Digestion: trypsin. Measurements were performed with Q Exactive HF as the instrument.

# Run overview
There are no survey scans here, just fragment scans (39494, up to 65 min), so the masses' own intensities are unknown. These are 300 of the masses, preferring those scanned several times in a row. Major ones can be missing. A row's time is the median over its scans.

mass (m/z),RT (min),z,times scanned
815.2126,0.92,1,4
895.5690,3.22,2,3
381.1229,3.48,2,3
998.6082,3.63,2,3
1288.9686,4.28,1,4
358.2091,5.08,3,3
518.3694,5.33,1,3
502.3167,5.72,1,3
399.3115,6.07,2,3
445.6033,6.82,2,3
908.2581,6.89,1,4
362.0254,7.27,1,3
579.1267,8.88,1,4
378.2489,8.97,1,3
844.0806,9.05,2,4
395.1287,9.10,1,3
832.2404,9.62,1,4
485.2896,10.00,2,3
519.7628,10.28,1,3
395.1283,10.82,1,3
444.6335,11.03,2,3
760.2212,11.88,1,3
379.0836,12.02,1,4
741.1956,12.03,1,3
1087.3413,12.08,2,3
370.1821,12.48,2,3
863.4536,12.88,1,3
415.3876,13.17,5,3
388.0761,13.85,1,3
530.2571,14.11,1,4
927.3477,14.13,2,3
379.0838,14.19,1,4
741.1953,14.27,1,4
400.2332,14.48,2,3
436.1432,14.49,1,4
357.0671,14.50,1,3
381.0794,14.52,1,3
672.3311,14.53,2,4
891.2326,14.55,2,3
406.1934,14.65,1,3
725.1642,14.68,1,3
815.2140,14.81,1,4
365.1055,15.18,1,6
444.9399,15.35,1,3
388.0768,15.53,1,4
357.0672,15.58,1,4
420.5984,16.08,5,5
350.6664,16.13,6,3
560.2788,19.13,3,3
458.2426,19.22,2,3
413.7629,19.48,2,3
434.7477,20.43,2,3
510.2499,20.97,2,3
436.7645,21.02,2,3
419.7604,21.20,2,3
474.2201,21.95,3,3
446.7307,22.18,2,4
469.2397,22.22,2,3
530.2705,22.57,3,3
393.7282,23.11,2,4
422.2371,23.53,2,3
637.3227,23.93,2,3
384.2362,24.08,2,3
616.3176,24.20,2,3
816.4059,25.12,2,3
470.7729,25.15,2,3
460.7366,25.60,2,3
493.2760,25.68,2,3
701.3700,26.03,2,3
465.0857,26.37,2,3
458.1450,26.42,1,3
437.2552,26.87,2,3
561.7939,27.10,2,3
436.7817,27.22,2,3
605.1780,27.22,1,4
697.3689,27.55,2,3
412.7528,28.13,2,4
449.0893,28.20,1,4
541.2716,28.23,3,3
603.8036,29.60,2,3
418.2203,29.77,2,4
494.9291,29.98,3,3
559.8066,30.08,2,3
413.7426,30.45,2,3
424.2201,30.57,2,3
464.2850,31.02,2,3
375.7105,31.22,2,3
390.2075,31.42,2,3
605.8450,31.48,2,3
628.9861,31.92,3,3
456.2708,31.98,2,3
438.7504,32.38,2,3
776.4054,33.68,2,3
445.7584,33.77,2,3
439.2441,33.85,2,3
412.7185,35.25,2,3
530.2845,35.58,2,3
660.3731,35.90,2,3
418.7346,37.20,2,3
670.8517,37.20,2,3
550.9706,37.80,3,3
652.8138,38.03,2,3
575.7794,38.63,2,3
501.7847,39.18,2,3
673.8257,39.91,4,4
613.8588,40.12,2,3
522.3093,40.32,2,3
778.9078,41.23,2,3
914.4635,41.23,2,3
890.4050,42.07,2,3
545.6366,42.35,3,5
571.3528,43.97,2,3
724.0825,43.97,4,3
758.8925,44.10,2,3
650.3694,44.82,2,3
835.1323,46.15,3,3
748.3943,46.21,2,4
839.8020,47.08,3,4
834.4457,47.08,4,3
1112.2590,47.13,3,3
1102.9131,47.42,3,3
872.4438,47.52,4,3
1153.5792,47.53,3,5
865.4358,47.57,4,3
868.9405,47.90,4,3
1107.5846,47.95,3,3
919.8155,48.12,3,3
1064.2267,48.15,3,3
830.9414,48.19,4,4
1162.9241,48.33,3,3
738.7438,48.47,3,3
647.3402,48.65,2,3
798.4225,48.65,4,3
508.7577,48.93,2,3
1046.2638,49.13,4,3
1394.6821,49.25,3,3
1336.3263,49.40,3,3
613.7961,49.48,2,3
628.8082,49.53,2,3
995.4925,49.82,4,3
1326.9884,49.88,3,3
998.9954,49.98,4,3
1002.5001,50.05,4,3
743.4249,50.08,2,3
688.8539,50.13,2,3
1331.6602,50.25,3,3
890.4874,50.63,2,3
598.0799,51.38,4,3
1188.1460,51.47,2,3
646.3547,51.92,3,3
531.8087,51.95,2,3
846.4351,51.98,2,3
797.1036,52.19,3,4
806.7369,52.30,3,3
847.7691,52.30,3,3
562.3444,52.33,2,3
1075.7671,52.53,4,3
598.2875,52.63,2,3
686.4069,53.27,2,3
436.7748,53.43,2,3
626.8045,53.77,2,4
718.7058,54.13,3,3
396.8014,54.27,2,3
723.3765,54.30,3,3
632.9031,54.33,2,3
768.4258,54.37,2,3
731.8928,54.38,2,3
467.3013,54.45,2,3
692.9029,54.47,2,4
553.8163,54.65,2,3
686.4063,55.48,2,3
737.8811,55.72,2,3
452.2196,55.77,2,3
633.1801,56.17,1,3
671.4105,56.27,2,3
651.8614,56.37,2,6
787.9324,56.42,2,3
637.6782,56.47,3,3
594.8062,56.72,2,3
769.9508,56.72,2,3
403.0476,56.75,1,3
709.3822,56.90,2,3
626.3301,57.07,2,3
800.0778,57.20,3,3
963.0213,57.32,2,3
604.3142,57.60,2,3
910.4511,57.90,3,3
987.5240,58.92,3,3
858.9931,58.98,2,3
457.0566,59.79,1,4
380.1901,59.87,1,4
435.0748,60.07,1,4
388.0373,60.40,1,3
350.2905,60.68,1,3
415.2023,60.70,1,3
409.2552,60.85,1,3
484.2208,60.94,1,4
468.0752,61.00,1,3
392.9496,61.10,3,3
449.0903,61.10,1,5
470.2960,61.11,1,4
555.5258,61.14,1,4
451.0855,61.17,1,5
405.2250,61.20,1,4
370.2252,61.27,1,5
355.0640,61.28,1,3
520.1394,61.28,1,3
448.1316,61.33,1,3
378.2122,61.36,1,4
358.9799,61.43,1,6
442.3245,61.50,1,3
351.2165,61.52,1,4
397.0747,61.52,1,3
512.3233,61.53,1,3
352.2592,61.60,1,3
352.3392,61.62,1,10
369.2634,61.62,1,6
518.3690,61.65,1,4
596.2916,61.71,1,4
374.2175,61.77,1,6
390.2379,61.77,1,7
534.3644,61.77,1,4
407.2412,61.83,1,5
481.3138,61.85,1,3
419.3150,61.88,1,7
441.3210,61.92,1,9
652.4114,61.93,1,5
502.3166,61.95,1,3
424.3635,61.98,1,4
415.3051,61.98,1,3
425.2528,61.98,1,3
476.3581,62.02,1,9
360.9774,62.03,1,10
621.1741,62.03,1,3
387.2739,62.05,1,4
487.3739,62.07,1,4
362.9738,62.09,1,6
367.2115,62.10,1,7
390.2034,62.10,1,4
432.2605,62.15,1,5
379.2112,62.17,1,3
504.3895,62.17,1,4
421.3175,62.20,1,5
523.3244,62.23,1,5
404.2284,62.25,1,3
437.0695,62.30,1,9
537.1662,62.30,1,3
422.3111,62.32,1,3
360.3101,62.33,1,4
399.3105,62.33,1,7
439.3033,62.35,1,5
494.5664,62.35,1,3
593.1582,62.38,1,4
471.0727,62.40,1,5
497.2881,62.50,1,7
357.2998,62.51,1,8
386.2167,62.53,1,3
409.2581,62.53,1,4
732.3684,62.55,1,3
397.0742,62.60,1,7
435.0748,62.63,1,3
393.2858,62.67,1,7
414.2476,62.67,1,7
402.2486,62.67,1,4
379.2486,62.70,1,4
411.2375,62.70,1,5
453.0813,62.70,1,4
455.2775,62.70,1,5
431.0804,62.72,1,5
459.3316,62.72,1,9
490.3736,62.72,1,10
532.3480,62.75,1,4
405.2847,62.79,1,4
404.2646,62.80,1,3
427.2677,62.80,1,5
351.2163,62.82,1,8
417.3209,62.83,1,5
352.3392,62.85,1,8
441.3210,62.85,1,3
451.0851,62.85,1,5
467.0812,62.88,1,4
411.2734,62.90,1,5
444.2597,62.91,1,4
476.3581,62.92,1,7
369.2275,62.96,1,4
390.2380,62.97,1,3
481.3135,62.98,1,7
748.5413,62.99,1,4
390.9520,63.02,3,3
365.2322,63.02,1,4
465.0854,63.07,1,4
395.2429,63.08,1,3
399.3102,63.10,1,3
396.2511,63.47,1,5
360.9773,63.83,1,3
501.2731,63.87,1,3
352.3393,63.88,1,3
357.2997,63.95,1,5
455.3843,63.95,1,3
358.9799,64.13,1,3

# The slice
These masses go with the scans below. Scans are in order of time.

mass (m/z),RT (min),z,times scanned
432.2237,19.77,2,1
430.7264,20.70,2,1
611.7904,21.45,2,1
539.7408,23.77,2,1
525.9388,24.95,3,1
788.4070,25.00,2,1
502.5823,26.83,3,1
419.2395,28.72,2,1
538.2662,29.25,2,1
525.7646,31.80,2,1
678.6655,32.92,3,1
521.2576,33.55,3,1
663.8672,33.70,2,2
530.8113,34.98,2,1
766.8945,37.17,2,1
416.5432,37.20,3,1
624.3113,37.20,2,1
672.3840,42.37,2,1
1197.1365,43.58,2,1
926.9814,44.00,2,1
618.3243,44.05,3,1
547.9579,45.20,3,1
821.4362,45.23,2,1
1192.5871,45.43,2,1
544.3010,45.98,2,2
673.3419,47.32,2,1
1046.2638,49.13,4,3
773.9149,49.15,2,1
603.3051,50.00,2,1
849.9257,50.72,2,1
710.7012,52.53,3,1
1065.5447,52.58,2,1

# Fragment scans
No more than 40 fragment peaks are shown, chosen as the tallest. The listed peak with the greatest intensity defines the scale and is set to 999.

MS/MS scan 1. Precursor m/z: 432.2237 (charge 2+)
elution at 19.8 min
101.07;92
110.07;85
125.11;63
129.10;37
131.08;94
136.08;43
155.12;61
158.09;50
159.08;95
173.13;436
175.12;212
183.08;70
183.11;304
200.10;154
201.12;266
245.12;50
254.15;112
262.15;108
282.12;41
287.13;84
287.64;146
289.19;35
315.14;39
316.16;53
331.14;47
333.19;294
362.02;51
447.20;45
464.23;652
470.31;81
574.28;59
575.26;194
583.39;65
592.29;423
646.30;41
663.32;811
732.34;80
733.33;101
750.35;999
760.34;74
Interpreted peaks:
175.12	y1
262.15	y2
333.19	y3
464.23	y4
592.29	y5
663.32	y6
750.35	y7
201.12	b2
158.09	y1-NH3
245.12	y2-NH3
316.16	y3-NH3
447.20	y4-NH3
574.28	y5-H2O
575.26	y5-NH3
287.64	y5-H2O 2+
646.30	y6-NH3
732.34	y7-H2O
733.33	y7-NH3
183.11	b2-H2O
254.15	b3-H2O
173.13	a2
131.08	int SA-CO
159.08	int SA
200.10	int AQ
287.13	int SAQ
331.14	int AQM
101.07	Imm-Q
Sequence: LSAQMASR 99%

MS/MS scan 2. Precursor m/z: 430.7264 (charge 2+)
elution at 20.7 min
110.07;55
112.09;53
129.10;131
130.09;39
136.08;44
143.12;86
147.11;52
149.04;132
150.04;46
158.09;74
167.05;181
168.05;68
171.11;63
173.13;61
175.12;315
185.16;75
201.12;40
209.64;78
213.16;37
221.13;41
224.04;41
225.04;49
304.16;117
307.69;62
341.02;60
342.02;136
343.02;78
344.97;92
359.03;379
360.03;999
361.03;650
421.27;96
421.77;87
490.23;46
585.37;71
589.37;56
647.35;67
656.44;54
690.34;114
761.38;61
Interpreted peaks:
175.12	y1
304.16	y2
490.23	y4
690.34	y6
761.38	y7
171.11	b2
158.09	y1-NH3
143.12	a2
112.09	Imm-R-NH3
Sequence: VASLADER 98%

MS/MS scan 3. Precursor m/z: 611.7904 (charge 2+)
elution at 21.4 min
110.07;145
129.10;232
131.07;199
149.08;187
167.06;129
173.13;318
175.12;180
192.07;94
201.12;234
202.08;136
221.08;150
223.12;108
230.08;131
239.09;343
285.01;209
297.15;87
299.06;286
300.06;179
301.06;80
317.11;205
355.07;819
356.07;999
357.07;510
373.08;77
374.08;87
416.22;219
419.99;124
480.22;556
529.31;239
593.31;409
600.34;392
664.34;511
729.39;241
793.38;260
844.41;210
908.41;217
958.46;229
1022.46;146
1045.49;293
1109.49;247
Interpreted peaks:
175.12	y1
480.22	y4
593.31	y5
297.15	y5 2+
664.34	y6
793.38	y7
908.41	y8
1022.46	y9
1109.49	y10
201.12	b2
416.22	y4-CH4SO
529.31	y5-CH4SO
600.34	y6-CH4SO
729.39	y7-CH4SO
844.41	y8-CH4SO
958.46	y9-CH4SO
1045.49	y10-CH4SO
173.13	a2
317.11	int SND
Sequence: ISNDEAISM[Oxidation]AR 99%

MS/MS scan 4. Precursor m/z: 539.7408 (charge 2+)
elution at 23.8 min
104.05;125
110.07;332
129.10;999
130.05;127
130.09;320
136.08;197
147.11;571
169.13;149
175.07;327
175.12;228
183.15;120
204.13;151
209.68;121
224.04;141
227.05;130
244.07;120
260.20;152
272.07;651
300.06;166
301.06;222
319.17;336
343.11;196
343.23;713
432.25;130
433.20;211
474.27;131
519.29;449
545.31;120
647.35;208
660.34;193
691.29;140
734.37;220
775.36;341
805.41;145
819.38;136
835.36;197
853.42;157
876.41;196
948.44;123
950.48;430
Interpreted peaks:
147.11	y1
343.23	y3
474.27	y4
545.31	y5
660.34	y6
775.36	y7
876.41	y8
129.10	y1-H2O
130.09	y1-NH3
175.07	a2
104.05	Imm-M
Sequence: DSTDDAMPVK 98%

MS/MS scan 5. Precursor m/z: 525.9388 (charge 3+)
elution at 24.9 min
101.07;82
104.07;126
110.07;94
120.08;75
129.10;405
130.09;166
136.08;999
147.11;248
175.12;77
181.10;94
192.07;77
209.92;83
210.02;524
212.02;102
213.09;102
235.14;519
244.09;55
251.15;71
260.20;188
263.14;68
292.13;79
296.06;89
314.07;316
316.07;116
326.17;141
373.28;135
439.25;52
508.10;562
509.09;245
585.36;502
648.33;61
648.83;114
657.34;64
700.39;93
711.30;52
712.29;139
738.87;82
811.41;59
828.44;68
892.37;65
Interpreted peaks:
147.11	y1
260.20	y2
373.28	y3
585.36	y5
700.39	y6
828.44	y7
657.34	y11 2+
738.87	y12 2+
263.14	b2
129.10	y1-H2O
130.09	y1-NH3
811.41	y7-NH3
648.33	y11-H2O 2+
648.83	y11-NH3 2+
235.14	a2
213.09	int DP
244.09	int QD
292.13	int YQ
326.17	int PDL
439.25	int PDLL
101.07	Imm-Q
136.08	Imm-Y
Sequence: VYQDNKQDPDLLK 99%

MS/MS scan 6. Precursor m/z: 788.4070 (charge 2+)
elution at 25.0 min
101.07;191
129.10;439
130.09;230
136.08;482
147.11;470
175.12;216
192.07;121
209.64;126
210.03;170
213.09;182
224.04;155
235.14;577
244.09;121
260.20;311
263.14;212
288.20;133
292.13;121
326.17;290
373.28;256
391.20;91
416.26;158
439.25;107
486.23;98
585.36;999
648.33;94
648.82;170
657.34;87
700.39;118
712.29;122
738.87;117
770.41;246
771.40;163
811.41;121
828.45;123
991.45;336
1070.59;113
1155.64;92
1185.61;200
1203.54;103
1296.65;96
Same neutral mass as scan 5, in a different charge state and at about the same time. The peaks in common include scan 5's y1, y2, y3, y5, y6, y7, y11 2+ and y12 2+.
Interpreted peaks:
147.11	y1
260.20	y2
373.28	y3
585.36	y5
700.39	y6
828.45	y7
1070.59	y9
1185.61	y10
657.34	y11 2+
738.87	y12 2+
263.14	b2
391.20	b3
991.45	b8
1203.54	b10
129.10	y1-H2O
130.09	y1-NH3
811.41	y7-NH3
1296.65	y11-NH3
648.33	y11-H2O 2+
648.82	y11-NH3 2+
235.14	a2
213.09	int DP
244.09	int QD
292.13	int YQ
326.17	int PDL
439.25	int PDLL
486.23	int QDNK
101.07	Imm-Q
136.08	Imm-Y
Sequence: VYQDNKQDPDLLK 99%

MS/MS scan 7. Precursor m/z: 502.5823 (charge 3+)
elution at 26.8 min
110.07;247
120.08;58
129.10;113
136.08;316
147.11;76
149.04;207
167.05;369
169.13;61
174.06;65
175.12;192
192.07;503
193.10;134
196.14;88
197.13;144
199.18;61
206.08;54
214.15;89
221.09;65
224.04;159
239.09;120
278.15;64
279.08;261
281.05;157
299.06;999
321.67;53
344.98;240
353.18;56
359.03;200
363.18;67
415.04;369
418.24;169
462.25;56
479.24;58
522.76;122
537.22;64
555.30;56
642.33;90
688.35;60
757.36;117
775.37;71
Interpreted peaks:
175.12	y1
418.24	y4
555.30	y5
278.15	y5 2+
642.33	y6
321.67	y6 2+
757.36	y7
479.24	y9 2+
522.76	y10 2+
214.15	a2
110.07	Imm-H
136.08	Imm-Y
Sequence: QLGYSSLDSHGVSR 99%

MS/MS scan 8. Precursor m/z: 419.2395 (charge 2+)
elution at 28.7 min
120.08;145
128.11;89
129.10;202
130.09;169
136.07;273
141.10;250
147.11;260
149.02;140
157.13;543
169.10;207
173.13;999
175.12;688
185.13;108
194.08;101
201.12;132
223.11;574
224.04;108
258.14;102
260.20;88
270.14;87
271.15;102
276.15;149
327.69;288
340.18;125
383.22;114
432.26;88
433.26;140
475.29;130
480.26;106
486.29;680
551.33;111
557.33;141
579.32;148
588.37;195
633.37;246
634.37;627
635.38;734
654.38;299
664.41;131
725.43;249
Interpreted peaks: -
Sequence: no reliable match

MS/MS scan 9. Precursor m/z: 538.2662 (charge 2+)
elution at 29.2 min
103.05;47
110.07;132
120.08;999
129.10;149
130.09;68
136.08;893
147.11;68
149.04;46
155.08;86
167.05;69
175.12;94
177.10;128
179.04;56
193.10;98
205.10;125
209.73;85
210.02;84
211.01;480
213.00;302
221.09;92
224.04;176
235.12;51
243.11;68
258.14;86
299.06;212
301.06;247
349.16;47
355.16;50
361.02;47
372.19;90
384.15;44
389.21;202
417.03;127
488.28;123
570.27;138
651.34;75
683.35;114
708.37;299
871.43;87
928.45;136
Interpreted peaks:
147.11	y1
389.21	y3
488.28	y4
651.34	y5
708.37	y6
871.43	y7
928.45	y8
205.10	b2
129.10	y1-H2O
130.09	y1-NH3
258.14	y2-NH3
372.19	y3-NH3
177.10	a2
193.10	int GY-CO
221.09	int GY
243.11	int NQ
384.15	int YGY
120.08	Imm-F
136.08	Imm-Y
Sequence: FGYGYVNQK 99%

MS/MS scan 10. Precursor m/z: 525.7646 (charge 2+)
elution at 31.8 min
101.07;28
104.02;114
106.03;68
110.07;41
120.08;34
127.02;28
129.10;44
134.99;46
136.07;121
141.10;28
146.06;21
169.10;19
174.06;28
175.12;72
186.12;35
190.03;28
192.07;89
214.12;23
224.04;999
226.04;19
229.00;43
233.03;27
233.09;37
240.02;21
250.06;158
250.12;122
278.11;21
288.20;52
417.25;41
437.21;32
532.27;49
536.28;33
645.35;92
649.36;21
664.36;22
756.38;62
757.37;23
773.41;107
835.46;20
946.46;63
Interpreted peaks:
175.12	y1
288.20	y2
417.25	y3
532.27	y4
645.35	y5
773.41	y6
278.11	b2
756.38	y6-NH3
250.12	a2
101.07	Imm-Q
136.07	Imm-Y
Sequence: NYQLDEIR 99%

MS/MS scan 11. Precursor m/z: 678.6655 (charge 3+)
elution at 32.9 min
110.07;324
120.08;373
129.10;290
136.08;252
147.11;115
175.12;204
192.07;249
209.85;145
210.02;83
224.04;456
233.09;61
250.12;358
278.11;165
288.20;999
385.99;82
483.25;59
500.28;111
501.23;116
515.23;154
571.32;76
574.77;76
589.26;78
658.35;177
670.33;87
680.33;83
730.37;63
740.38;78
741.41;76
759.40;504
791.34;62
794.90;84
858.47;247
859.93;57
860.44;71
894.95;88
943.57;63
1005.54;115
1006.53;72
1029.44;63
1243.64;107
Interpreted peaks:
175.12	y1
288.20	y2
500.28	y4
571.32	y5
658.35	y6
759.40	y7
858.47	y8
1005.54	y9
1243.64	y11
740.38	y13 2+
278.11	b2
791.34	b6
1029.44	b8
515.23	b8 2+
483.25	y4-NH3
250.12	a2
110.07	Imm-H
120.08	Imm-F
136.08	Imm-Y
Sequence: NYNYHVTHFVTSAPDIR 99%

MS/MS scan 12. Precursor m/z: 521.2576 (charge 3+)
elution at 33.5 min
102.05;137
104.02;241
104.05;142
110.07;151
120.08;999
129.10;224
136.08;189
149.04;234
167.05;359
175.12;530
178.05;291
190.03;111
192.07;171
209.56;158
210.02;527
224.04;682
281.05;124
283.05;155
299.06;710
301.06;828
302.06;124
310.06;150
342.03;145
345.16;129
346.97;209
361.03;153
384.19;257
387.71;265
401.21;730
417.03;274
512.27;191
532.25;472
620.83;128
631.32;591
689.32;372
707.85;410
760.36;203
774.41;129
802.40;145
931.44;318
Interpreted peaks:
175.12	y1
401.21	y3
532.25	y4
631.32	y5
760.36	y6
620.83	y10 2+
707.85	y11 2+
689.32	b5
345.16	b5 2+
802.40	b6
931.44	b7
384.19	y3-NH3
774.41	a6
102.05	Imm-E
104.05	Imm-M
120.08	Imm-F
Sequence: FC[+71.0371]RPNLEVMPER 90%

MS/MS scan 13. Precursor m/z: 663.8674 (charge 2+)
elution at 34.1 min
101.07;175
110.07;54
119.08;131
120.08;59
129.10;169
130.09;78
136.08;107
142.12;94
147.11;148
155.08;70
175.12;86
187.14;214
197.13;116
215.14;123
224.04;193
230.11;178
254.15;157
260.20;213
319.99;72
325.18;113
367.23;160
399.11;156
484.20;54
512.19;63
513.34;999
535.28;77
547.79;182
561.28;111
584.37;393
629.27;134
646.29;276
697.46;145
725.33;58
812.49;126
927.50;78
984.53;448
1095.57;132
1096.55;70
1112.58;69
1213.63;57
Interpreted peaks:
147.11	y1
260.20	y2
513.34	y5
584.37	y6
697.46	y7
812.49	y8
927.50	y9
984.53	y10
1112.58	y11
1213.63	y12
215.14	b2
129.10	y1-H2O
130.09	y1-NH3
1095.57	y11-NH3
547.79	y11-H2O 2+
197.13	b2-H2O
325.18	b3-H2O
725.33	b7-H2O
187.14	a2
155.08	int PG
230.11	int TQ
254.15	int PGV
367.23	int PGVL
101.07	Imm-Q
Sequence: ITQGDDLAPGVLK 99%

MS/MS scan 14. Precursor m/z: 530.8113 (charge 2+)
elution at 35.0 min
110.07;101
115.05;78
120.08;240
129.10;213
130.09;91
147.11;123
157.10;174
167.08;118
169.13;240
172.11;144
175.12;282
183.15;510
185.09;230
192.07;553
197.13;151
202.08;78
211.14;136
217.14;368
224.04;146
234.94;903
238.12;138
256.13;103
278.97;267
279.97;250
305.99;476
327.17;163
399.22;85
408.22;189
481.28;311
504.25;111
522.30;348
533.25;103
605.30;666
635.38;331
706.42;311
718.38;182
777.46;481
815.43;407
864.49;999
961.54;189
Interpreted peaks:
175.12	y1
522.30	y4
635.38	y5
706.42	y6
777.46	y7
864.49	y8
961.54	y9
481.28	y9 2+
197.13	b2
408.22	b5-H2O
169.13	a2
238.12	int PSA-H2O
256.13	int PSA
327.17	int PSAA
Sequence: VPSAALYIAR 99%

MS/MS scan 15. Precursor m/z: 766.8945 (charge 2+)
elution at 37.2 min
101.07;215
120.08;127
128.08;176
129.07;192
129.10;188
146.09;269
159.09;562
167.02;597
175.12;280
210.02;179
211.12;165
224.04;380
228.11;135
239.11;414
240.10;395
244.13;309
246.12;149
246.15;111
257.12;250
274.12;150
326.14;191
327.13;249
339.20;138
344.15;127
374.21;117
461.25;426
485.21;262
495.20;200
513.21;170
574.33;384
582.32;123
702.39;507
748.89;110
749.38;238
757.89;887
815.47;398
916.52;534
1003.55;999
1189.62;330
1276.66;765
Interpreted peaks:
175.12	y1
246.15	y2
374.21	y3
461.25	y4
574.33	y5
702.39	y6
815.47	y7
916.52	y8
1003.55	y9
1189.62	y10
1276.66	y11
257.12	b2
344.15	b3
239.11	b2-H2O
240.10	b2-NH3
326.14	b3-H2O
327.13	b3-NH3
513.21	b4-NH3
101.07	a1
757.89	precursor-H2O 2+
246.12	int SW-CO
274.12	int SW
159.09	Imm-W
Sequence: QQSWSTLQLSQAR 99%

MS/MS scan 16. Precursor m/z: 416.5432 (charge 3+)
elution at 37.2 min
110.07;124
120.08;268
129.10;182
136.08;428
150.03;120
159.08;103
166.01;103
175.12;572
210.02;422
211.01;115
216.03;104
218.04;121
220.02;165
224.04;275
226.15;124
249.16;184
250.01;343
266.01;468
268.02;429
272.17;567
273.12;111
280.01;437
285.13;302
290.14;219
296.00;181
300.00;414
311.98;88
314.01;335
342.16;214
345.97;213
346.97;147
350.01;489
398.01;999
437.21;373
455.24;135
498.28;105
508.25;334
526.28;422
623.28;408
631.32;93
Interpreted peaks:
175.12	y1
290.14	y2
437.21	y3
508.25	y4
623.28	y5
285.13	b2
342.16	b3
455.24	b4
526.28	b5
273.12	y2-NH3
498.28	a5
110.07	Imm-H
120.08	Imm-F
Sequence: FHGLAVDAFDR 99%

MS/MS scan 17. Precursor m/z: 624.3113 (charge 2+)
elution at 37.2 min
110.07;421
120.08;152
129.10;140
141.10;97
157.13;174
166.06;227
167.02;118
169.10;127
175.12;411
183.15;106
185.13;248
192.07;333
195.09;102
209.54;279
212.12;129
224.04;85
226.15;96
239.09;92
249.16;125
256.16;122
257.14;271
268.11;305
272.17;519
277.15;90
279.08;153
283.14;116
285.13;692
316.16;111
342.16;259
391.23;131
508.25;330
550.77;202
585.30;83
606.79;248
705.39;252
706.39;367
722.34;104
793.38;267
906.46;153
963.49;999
The same neutral mass as scan 16, in a different charge state and at about the same time. Shared peaks include scan 16's b2, b3, y1 and y4.
Interpreted peaks:
175.12	y1
508.25	y4
722.34	y6
793.38	y7
906.46	y8
963.49	y9
550.77	y10 2+
285.13	b2
342.16	b3
257.14	a2
157.13	int LA-CO
185.13	int LA
195.09	int HG
110.07	Imm-H
120.08	Imm-F
Sequence: FHGLAVDAFDR 99%

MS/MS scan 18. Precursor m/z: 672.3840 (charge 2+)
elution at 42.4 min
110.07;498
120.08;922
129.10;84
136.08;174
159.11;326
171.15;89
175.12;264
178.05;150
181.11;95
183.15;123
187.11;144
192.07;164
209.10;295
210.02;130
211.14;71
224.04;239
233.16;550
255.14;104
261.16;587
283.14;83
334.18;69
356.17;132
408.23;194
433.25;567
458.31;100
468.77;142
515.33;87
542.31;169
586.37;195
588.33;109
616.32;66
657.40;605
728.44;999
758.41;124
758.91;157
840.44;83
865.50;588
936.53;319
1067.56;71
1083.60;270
Interpreted peaks:
175.12	y1
515.33	y4
586.37	y5
657.40	y6
728.44	y7
865.50	y8
433.25	y8 2+
936.53	y9
468.77	y9 2+
1083.60	y10
542.31	y10 2+
261.16	b2
408.23	b3
616.32	b5
233.16	a2
588.33	a5
181.11	int AH-CO
209.10	int AH
356.17	int FAH
110.07	Imm-H
120.08	Imm-F
Sequence: FLFAHAAALNLR 99%

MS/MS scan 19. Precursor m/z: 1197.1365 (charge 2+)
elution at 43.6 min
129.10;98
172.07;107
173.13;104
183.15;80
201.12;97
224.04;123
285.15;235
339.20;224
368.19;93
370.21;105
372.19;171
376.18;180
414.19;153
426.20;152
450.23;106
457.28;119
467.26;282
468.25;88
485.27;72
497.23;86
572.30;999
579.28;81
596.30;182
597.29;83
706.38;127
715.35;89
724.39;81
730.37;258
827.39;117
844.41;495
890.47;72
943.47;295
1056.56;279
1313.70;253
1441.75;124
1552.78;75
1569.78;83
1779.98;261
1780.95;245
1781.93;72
Interpreted peaks:
376.18	y3
572.30	y5
730.37	y7
844.41	y8
943.47	y9
1056.56	y10
1313.70	y13
1441.75	y14
890.47	y17 2+
201.12	b2
372.19	b4
485.27	b5
129.10	y1-H2O
827.39	y8-NH3
1552.78	y15-NH3
467.26	b5-H2O
596.30	b6-H2O
597.29	b6-NH3
173.13	a2
457.28	a5
172.07	int NG
285.15	int NGL
339.20	int PIQ
370.21	int IQQ
414.19	int NGLE
426.20	int PVND
Sequence: TVNGLEPIQQGSILVNGTPVNDK 99%

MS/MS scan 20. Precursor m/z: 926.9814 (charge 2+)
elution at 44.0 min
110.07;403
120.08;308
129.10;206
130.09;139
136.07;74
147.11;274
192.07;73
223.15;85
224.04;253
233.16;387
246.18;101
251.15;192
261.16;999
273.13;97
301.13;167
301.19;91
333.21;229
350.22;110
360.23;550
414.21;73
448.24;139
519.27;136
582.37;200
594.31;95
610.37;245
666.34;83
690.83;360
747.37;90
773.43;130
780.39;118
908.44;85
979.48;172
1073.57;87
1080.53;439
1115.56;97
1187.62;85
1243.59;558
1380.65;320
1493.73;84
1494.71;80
Interpreted peaks:
147.11	y1
246.18	y2
333.21	y3
448.24	y4
519.27	y5
666.34	y6
780.39	y7
908.44	y8
979.48	y9
1080.53	y10
1243.59	y11
1380.65	y12
690.83	y12 2+
1493.73	y13
747.37	y13 2+
261.16	b2
360.23	b3
610.37	b5
773.43	b6
1073.57	b9
1187.62	b10
594.31	b10 2+
129.10	y1-H2O
130.09	y1-NH3
233.16	a2
582.37	a5
223.15	int LH-CO
251.15	int LH
273.13	int HY-CO
301.13	int HY
350.22	int VLH
414.21	int LHY
110.07	Imm-H
120.08	Imm-F
136.07	Imm-Y
Sequence: FLVLHYTAQNFADSVK 99%

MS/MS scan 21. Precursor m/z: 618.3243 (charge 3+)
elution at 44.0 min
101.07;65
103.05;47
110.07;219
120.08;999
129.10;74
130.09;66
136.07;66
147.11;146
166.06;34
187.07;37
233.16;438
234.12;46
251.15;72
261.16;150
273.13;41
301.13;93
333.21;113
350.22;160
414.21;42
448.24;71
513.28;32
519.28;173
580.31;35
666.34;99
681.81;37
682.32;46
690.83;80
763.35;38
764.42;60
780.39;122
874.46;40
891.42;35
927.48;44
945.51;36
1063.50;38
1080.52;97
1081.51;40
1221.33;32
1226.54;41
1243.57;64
Same neutral mass as scan 20, in a different charge state and at about the same time. The peaks in common include scan 20's y3, y4, y5, y6, y7, y10, y11 and y12 2+.
Interpreted peaks:
147.11	y1
333.21	y3
448.24	y4
519.28	y5
666.34	y6
780.39	y7
1080.52	y10
1243.57	y11
690.83	y12 2+
261.16	b2
874.46	b7
945.51	b8
129.10	y1-H2O
130.09	y1-NH3
763.35	y7-NH3
891.42	y8-NH3
1063.50	y10-NH3
1226.54	y11-NH3
681.81	y12-H2O 2+
682.32	y12-NH3 2+
233.16	a2
187.07	int AD
251.15	int LH
273.13	int HY-CO
301.13	int HY
350.22	int VLH
414.21	int LHY
513.28	int VLHY
101.07	Imm-Q
110.07	Imm-H
120.08	Imm-F
136.07	Imm-Y
Sequence: FLVLHYTAQNFADSVK 99%

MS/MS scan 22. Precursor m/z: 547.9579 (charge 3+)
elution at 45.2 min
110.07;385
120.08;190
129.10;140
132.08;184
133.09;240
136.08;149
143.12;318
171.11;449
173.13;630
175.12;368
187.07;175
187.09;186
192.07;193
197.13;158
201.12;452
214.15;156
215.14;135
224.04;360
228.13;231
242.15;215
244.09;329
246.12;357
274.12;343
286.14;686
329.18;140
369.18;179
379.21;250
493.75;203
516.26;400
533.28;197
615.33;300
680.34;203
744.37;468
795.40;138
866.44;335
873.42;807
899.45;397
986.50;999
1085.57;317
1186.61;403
Interpreted peaks:
175.12	y1
379.21	y3
516.26	y4
615.33	y5
744.37	y6
873.42	y7
986.50	y8
493.75	y8 2+
1085.57	y9
1186.61	y10
171.11	b2
286.14	b3
143.12	a2
173.13	int VT-CO
187.07	int DA
201.12	int VT
244.09	int GDA
110.07	Imm-H
120.08	Imm-F
Sequence: LGDAVTVIEEVHGFR 99%

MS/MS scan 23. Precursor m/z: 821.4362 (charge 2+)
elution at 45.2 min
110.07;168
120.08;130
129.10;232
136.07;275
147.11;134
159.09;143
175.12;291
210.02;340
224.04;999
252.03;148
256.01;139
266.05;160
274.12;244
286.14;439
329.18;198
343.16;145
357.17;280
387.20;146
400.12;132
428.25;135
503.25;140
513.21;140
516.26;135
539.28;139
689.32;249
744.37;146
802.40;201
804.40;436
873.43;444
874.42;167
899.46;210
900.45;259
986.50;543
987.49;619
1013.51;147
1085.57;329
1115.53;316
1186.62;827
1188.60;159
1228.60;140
The same neutral mass as scan 22, at another charge and at about the same time. Recurring here: that scan's b3, y1, y4, y6, y7, y8, y9 and y10.
Interpreted peaks:
175.12	y1
516.26	y4
744.37	y6
873.43	y7
986.50	y8
1085.57	y9
1186.62	y10
286.14	b3
357.17	b4
539.28	b6-H2O
329.18	a4
343.16	int GDAV
110.07	Imm-H
120.08	Imm-F
Sequence: LGDAVTVIEEVHGFR 99%

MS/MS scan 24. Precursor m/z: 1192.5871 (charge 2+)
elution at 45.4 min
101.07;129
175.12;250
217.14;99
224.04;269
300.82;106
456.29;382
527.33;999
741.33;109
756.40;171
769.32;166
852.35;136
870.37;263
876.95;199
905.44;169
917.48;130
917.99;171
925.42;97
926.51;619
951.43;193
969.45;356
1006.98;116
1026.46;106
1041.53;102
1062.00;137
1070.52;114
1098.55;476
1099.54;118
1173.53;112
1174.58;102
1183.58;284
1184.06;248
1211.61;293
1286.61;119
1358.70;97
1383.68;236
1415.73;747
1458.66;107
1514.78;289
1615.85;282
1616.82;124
Interpreted peaks:
175.12	y1
456.29	y4
527.33	y5
756.40	y7
926.51	y9
1041.53	y10
1098.55	y11
1358.70	y13
1415.73	y14
1514.78	y15
1615.85	y16
876.95	y17 2+
1070.52	y21 2+
769.32	b7
870.37	b8
969.45	b9
1026.46	b10
1173.53	b11
1286.61	b12
1458.66	b14
1062.00	y21-NH3 2+
852.35	b8-H2O
951.43	b9-H2O
217.14	a2
741.33	a7
1183.58	precursor-H2O 2+
1184.06	precursor-NH3 2+
101.07	Imm-Q
Sequence: MLQSN[Deamidated]GHTVGFLGDGINDAPALR 95%

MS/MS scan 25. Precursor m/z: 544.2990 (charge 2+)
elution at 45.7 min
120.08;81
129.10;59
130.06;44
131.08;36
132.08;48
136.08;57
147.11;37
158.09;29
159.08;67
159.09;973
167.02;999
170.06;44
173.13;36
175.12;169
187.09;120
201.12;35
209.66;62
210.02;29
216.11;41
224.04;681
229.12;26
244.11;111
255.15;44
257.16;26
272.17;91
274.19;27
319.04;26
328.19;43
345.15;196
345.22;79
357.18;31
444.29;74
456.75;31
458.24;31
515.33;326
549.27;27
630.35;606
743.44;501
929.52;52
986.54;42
Interpreted peaks:
175.12	y1
274.19	y2
345.22	y3
444.29	y4
515.33	y5
630.35	y6
743.44	y7
929.52	y8
986.54	y9
159.08	b2
345.15	b3
458.24	b4
158.09	y1-NH3
257.16	y2-NH3
328.19	y3-NH3
456.75	y8-NH3 2+
131.08	a2
201.12	int LD-CO
229.12	int LD
244.11	int GW
357.18	int DAVA
159.09	Imm-W
Sequence: TGWLDAVAVR 99%

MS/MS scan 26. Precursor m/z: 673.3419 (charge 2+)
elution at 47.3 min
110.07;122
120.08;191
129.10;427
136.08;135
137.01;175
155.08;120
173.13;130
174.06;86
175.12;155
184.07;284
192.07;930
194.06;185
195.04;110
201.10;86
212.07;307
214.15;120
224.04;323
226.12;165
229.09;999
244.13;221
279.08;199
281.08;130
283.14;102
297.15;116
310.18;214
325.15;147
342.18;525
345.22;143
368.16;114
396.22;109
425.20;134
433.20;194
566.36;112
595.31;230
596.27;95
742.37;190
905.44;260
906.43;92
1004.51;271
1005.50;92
Interpreted peaks:
310.18	y2
425.20	y3
595.31	y5
742.37	y6
905.44	y7
1004.51	y8
229.09	b2
342.18	b3
212.07	b2-NH3
325.15	b3-NH3
201.10	a2
244.13	int DK
368.16	int YFG
433.20	int FGLD
120.08	Imm-F
136.08	Imm-Y
Sequence: NNIVYFGLDKY 99%

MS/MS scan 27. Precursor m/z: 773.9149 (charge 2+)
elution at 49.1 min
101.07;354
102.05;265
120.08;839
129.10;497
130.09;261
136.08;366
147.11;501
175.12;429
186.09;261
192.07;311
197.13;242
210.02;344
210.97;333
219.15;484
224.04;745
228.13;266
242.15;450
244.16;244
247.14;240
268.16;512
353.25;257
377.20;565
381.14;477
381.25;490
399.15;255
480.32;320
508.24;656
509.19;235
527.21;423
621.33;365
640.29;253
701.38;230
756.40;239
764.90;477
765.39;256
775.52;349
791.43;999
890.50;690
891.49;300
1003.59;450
Interpreted peaks:
147.11	y1
377.20	y3
508.24	y4
621.33	y5
791.43	y7
890.50	y8
1003.59	y9
186.09	b2
129.10	y1-H2O
130.09	y1-NH3
399.15	b4-NH3
527.21	b5-NH3
640.29	b6-NH3
101.07	a1
764.90	precursor-H2O 2+
765.39	precursor-NH3 2+
242.15	int QL
102.05	Imm-E
Sequence: QGTEQLVGLIMTEK 90%

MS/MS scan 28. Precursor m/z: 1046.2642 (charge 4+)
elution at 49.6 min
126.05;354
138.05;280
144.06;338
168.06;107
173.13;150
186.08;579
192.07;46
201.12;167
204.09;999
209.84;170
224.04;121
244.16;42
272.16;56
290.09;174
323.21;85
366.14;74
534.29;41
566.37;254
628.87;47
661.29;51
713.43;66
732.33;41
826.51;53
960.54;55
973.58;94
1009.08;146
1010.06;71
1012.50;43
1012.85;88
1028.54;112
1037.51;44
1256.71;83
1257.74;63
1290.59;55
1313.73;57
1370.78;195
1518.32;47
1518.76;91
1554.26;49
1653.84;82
Interpreted peaks: -
Sequence: none found

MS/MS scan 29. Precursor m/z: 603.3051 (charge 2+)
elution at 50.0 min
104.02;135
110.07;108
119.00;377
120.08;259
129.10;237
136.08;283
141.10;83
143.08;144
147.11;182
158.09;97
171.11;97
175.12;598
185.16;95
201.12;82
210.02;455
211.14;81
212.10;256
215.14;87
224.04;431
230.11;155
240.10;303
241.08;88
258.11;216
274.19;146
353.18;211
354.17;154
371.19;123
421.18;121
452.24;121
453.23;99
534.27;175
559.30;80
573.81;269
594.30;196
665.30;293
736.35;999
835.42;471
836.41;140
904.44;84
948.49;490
Interpreted peaks:
175.12	y1
421.18	y3
534.27	y4
665.30	y5
736.35	y6
835.42	y7
948.49	y8
258.11	b2
371.19	b3
158.09	y1-NH3
240.10	b2-H2O
241.08	b2-NH3
353.18	b3-H2O
354.17	b3-NH3
452.24	b4-H2O
453.23	b4-NH3
230.11	a2
594.30	precursor-H2O 2+
171.11	int VA
Sequence: QELVAMLMDR 99%

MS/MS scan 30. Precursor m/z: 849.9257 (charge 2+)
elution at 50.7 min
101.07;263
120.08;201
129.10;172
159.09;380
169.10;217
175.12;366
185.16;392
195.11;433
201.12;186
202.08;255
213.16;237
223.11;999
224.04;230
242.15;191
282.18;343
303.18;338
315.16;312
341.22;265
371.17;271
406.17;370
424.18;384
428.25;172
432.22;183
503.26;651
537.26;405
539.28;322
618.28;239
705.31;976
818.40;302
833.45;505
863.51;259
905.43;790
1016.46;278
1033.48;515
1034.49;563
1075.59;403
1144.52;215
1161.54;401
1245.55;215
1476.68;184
Interpreted peaks:
539.28	y5
1245.55	y11
213.16	b2
341.22	b3
129.10	y1-H2O
185.16	a2
101.07	Imm-Q
120.08	Imm-F
159.09	Imm-W
Sequence: LVQLDAGNWYSSAFK 90%

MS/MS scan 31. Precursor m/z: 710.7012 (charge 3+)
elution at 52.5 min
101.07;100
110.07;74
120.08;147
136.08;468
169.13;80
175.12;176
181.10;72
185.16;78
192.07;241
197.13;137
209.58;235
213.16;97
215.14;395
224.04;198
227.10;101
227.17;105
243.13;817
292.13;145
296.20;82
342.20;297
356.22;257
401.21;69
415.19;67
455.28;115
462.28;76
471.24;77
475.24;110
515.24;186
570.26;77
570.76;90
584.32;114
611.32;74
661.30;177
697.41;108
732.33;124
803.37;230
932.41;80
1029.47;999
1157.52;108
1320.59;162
Interpreted peaks:
175.12	y1
475.24	y3
661.30	y5
732.33	y6
803.37	y7
932.41	y8
1029.47	y9
515.24	y9 2+
1157.52	y10
1320.59	y11
243.13	b2
342.20	b3
455.28	b4
584.32	b5
697.41	b6
570.26	y10-H2O 2+
570.76	y10-NH3 2+
215.14	a2
185.16	int VL-CO
213.16	int VL
227.10	int PE
227.17	int LL
292.13	int YQ
356.22	int LEL
471.24	int EVLE
101.07	Imm-Q
110.07	Imm-H
136.08	Imm-Y
Sequence: IEVLELLYQPEAAGEYHR 99%

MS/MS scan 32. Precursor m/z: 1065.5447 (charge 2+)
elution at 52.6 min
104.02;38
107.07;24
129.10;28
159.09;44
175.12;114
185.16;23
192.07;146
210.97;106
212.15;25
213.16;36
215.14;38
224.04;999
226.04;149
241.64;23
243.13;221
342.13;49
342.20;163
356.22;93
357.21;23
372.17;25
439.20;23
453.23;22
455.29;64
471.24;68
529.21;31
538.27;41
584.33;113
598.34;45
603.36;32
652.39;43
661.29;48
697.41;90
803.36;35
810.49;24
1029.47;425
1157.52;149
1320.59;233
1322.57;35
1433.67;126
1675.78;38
The same neutral mass as scan 31, at another charge and at about the same time. Recurring here: scan 31's b5, b6, y1, y5, y7, y9, y10 and y11.
Interpreted peaks:
175.12	y1
661.29	y5
803.36	y7
1029.47	y9
1157.52	y10
1320.59	y11
1433.67	y12
1675.78	y14
243.13	b2
342.20	b3
455.29	b4
584.33	b5
697.41	b6
810.49	b7
215.14	a2
185.16	int VL-CO
213.16	int VL
356.22	int LEL
471.24	int EVLE
Sequence: IEVLELLYQPEAAGEYHR 99%

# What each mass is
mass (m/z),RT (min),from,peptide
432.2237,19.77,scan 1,LSAQMASR
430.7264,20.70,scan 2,VASLADER
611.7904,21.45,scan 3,ISNDEAISM[Oxidation]AR
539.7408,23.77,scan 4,DSTDDAMPVK
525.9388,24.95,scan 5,VYQDNKQDPDLLK
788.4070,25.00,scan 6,VYQDNKQDPDLLK
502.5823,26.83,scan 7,QLGYSSLDSHGVSR
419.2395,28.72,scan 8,unlabelled
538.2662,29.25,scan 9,FGYGYVNQK
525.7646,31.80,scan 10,NYQLDEIR
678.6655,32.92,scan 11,NYNYHVTHFVTSAPDIR
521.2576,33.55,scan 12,FC[+71.0371]RPNLEVMPER
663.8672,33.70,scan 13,ITQGDDLAPGVLK
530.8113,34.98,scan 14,VPSAALYIAR
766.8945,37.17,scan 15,QQSWSTLQLSQAR
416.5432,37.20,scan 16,FHGLAVDAFDR
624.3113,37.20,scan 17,FHGLAVDAFDR
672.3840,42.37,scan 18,FLFAHAAALNLR
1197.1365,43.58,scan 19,TVNGLEPIQQGSILVNGTPVNDK
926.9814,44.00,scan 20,FLVLHYTAQNFADSVK
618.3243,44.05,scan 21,FLVLHYTAQNFADSVK
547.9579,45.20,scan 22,LGDAVTVIEEVHGFR
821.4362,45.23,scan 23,LGDAVTVIEEVHGFR
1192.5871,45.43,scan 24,MLQSN[Deamidated]GHTVGFLGDGINDAPALR
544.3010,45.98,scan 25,TGWLDAVAVR
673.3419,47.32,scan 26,NNIVYFGLDKY
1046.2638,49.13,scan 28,unlabelled
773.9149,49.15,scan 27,QGTEQLVGLIMTEK
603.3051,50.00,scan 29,QELVAMLMDR
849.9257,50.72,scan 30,LVQLDAGNWYSSAFK
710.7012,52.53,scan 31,IEVLELLYQPEAAGEYHR
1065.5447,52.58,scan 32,IEVLELLYQPEAAGEYHR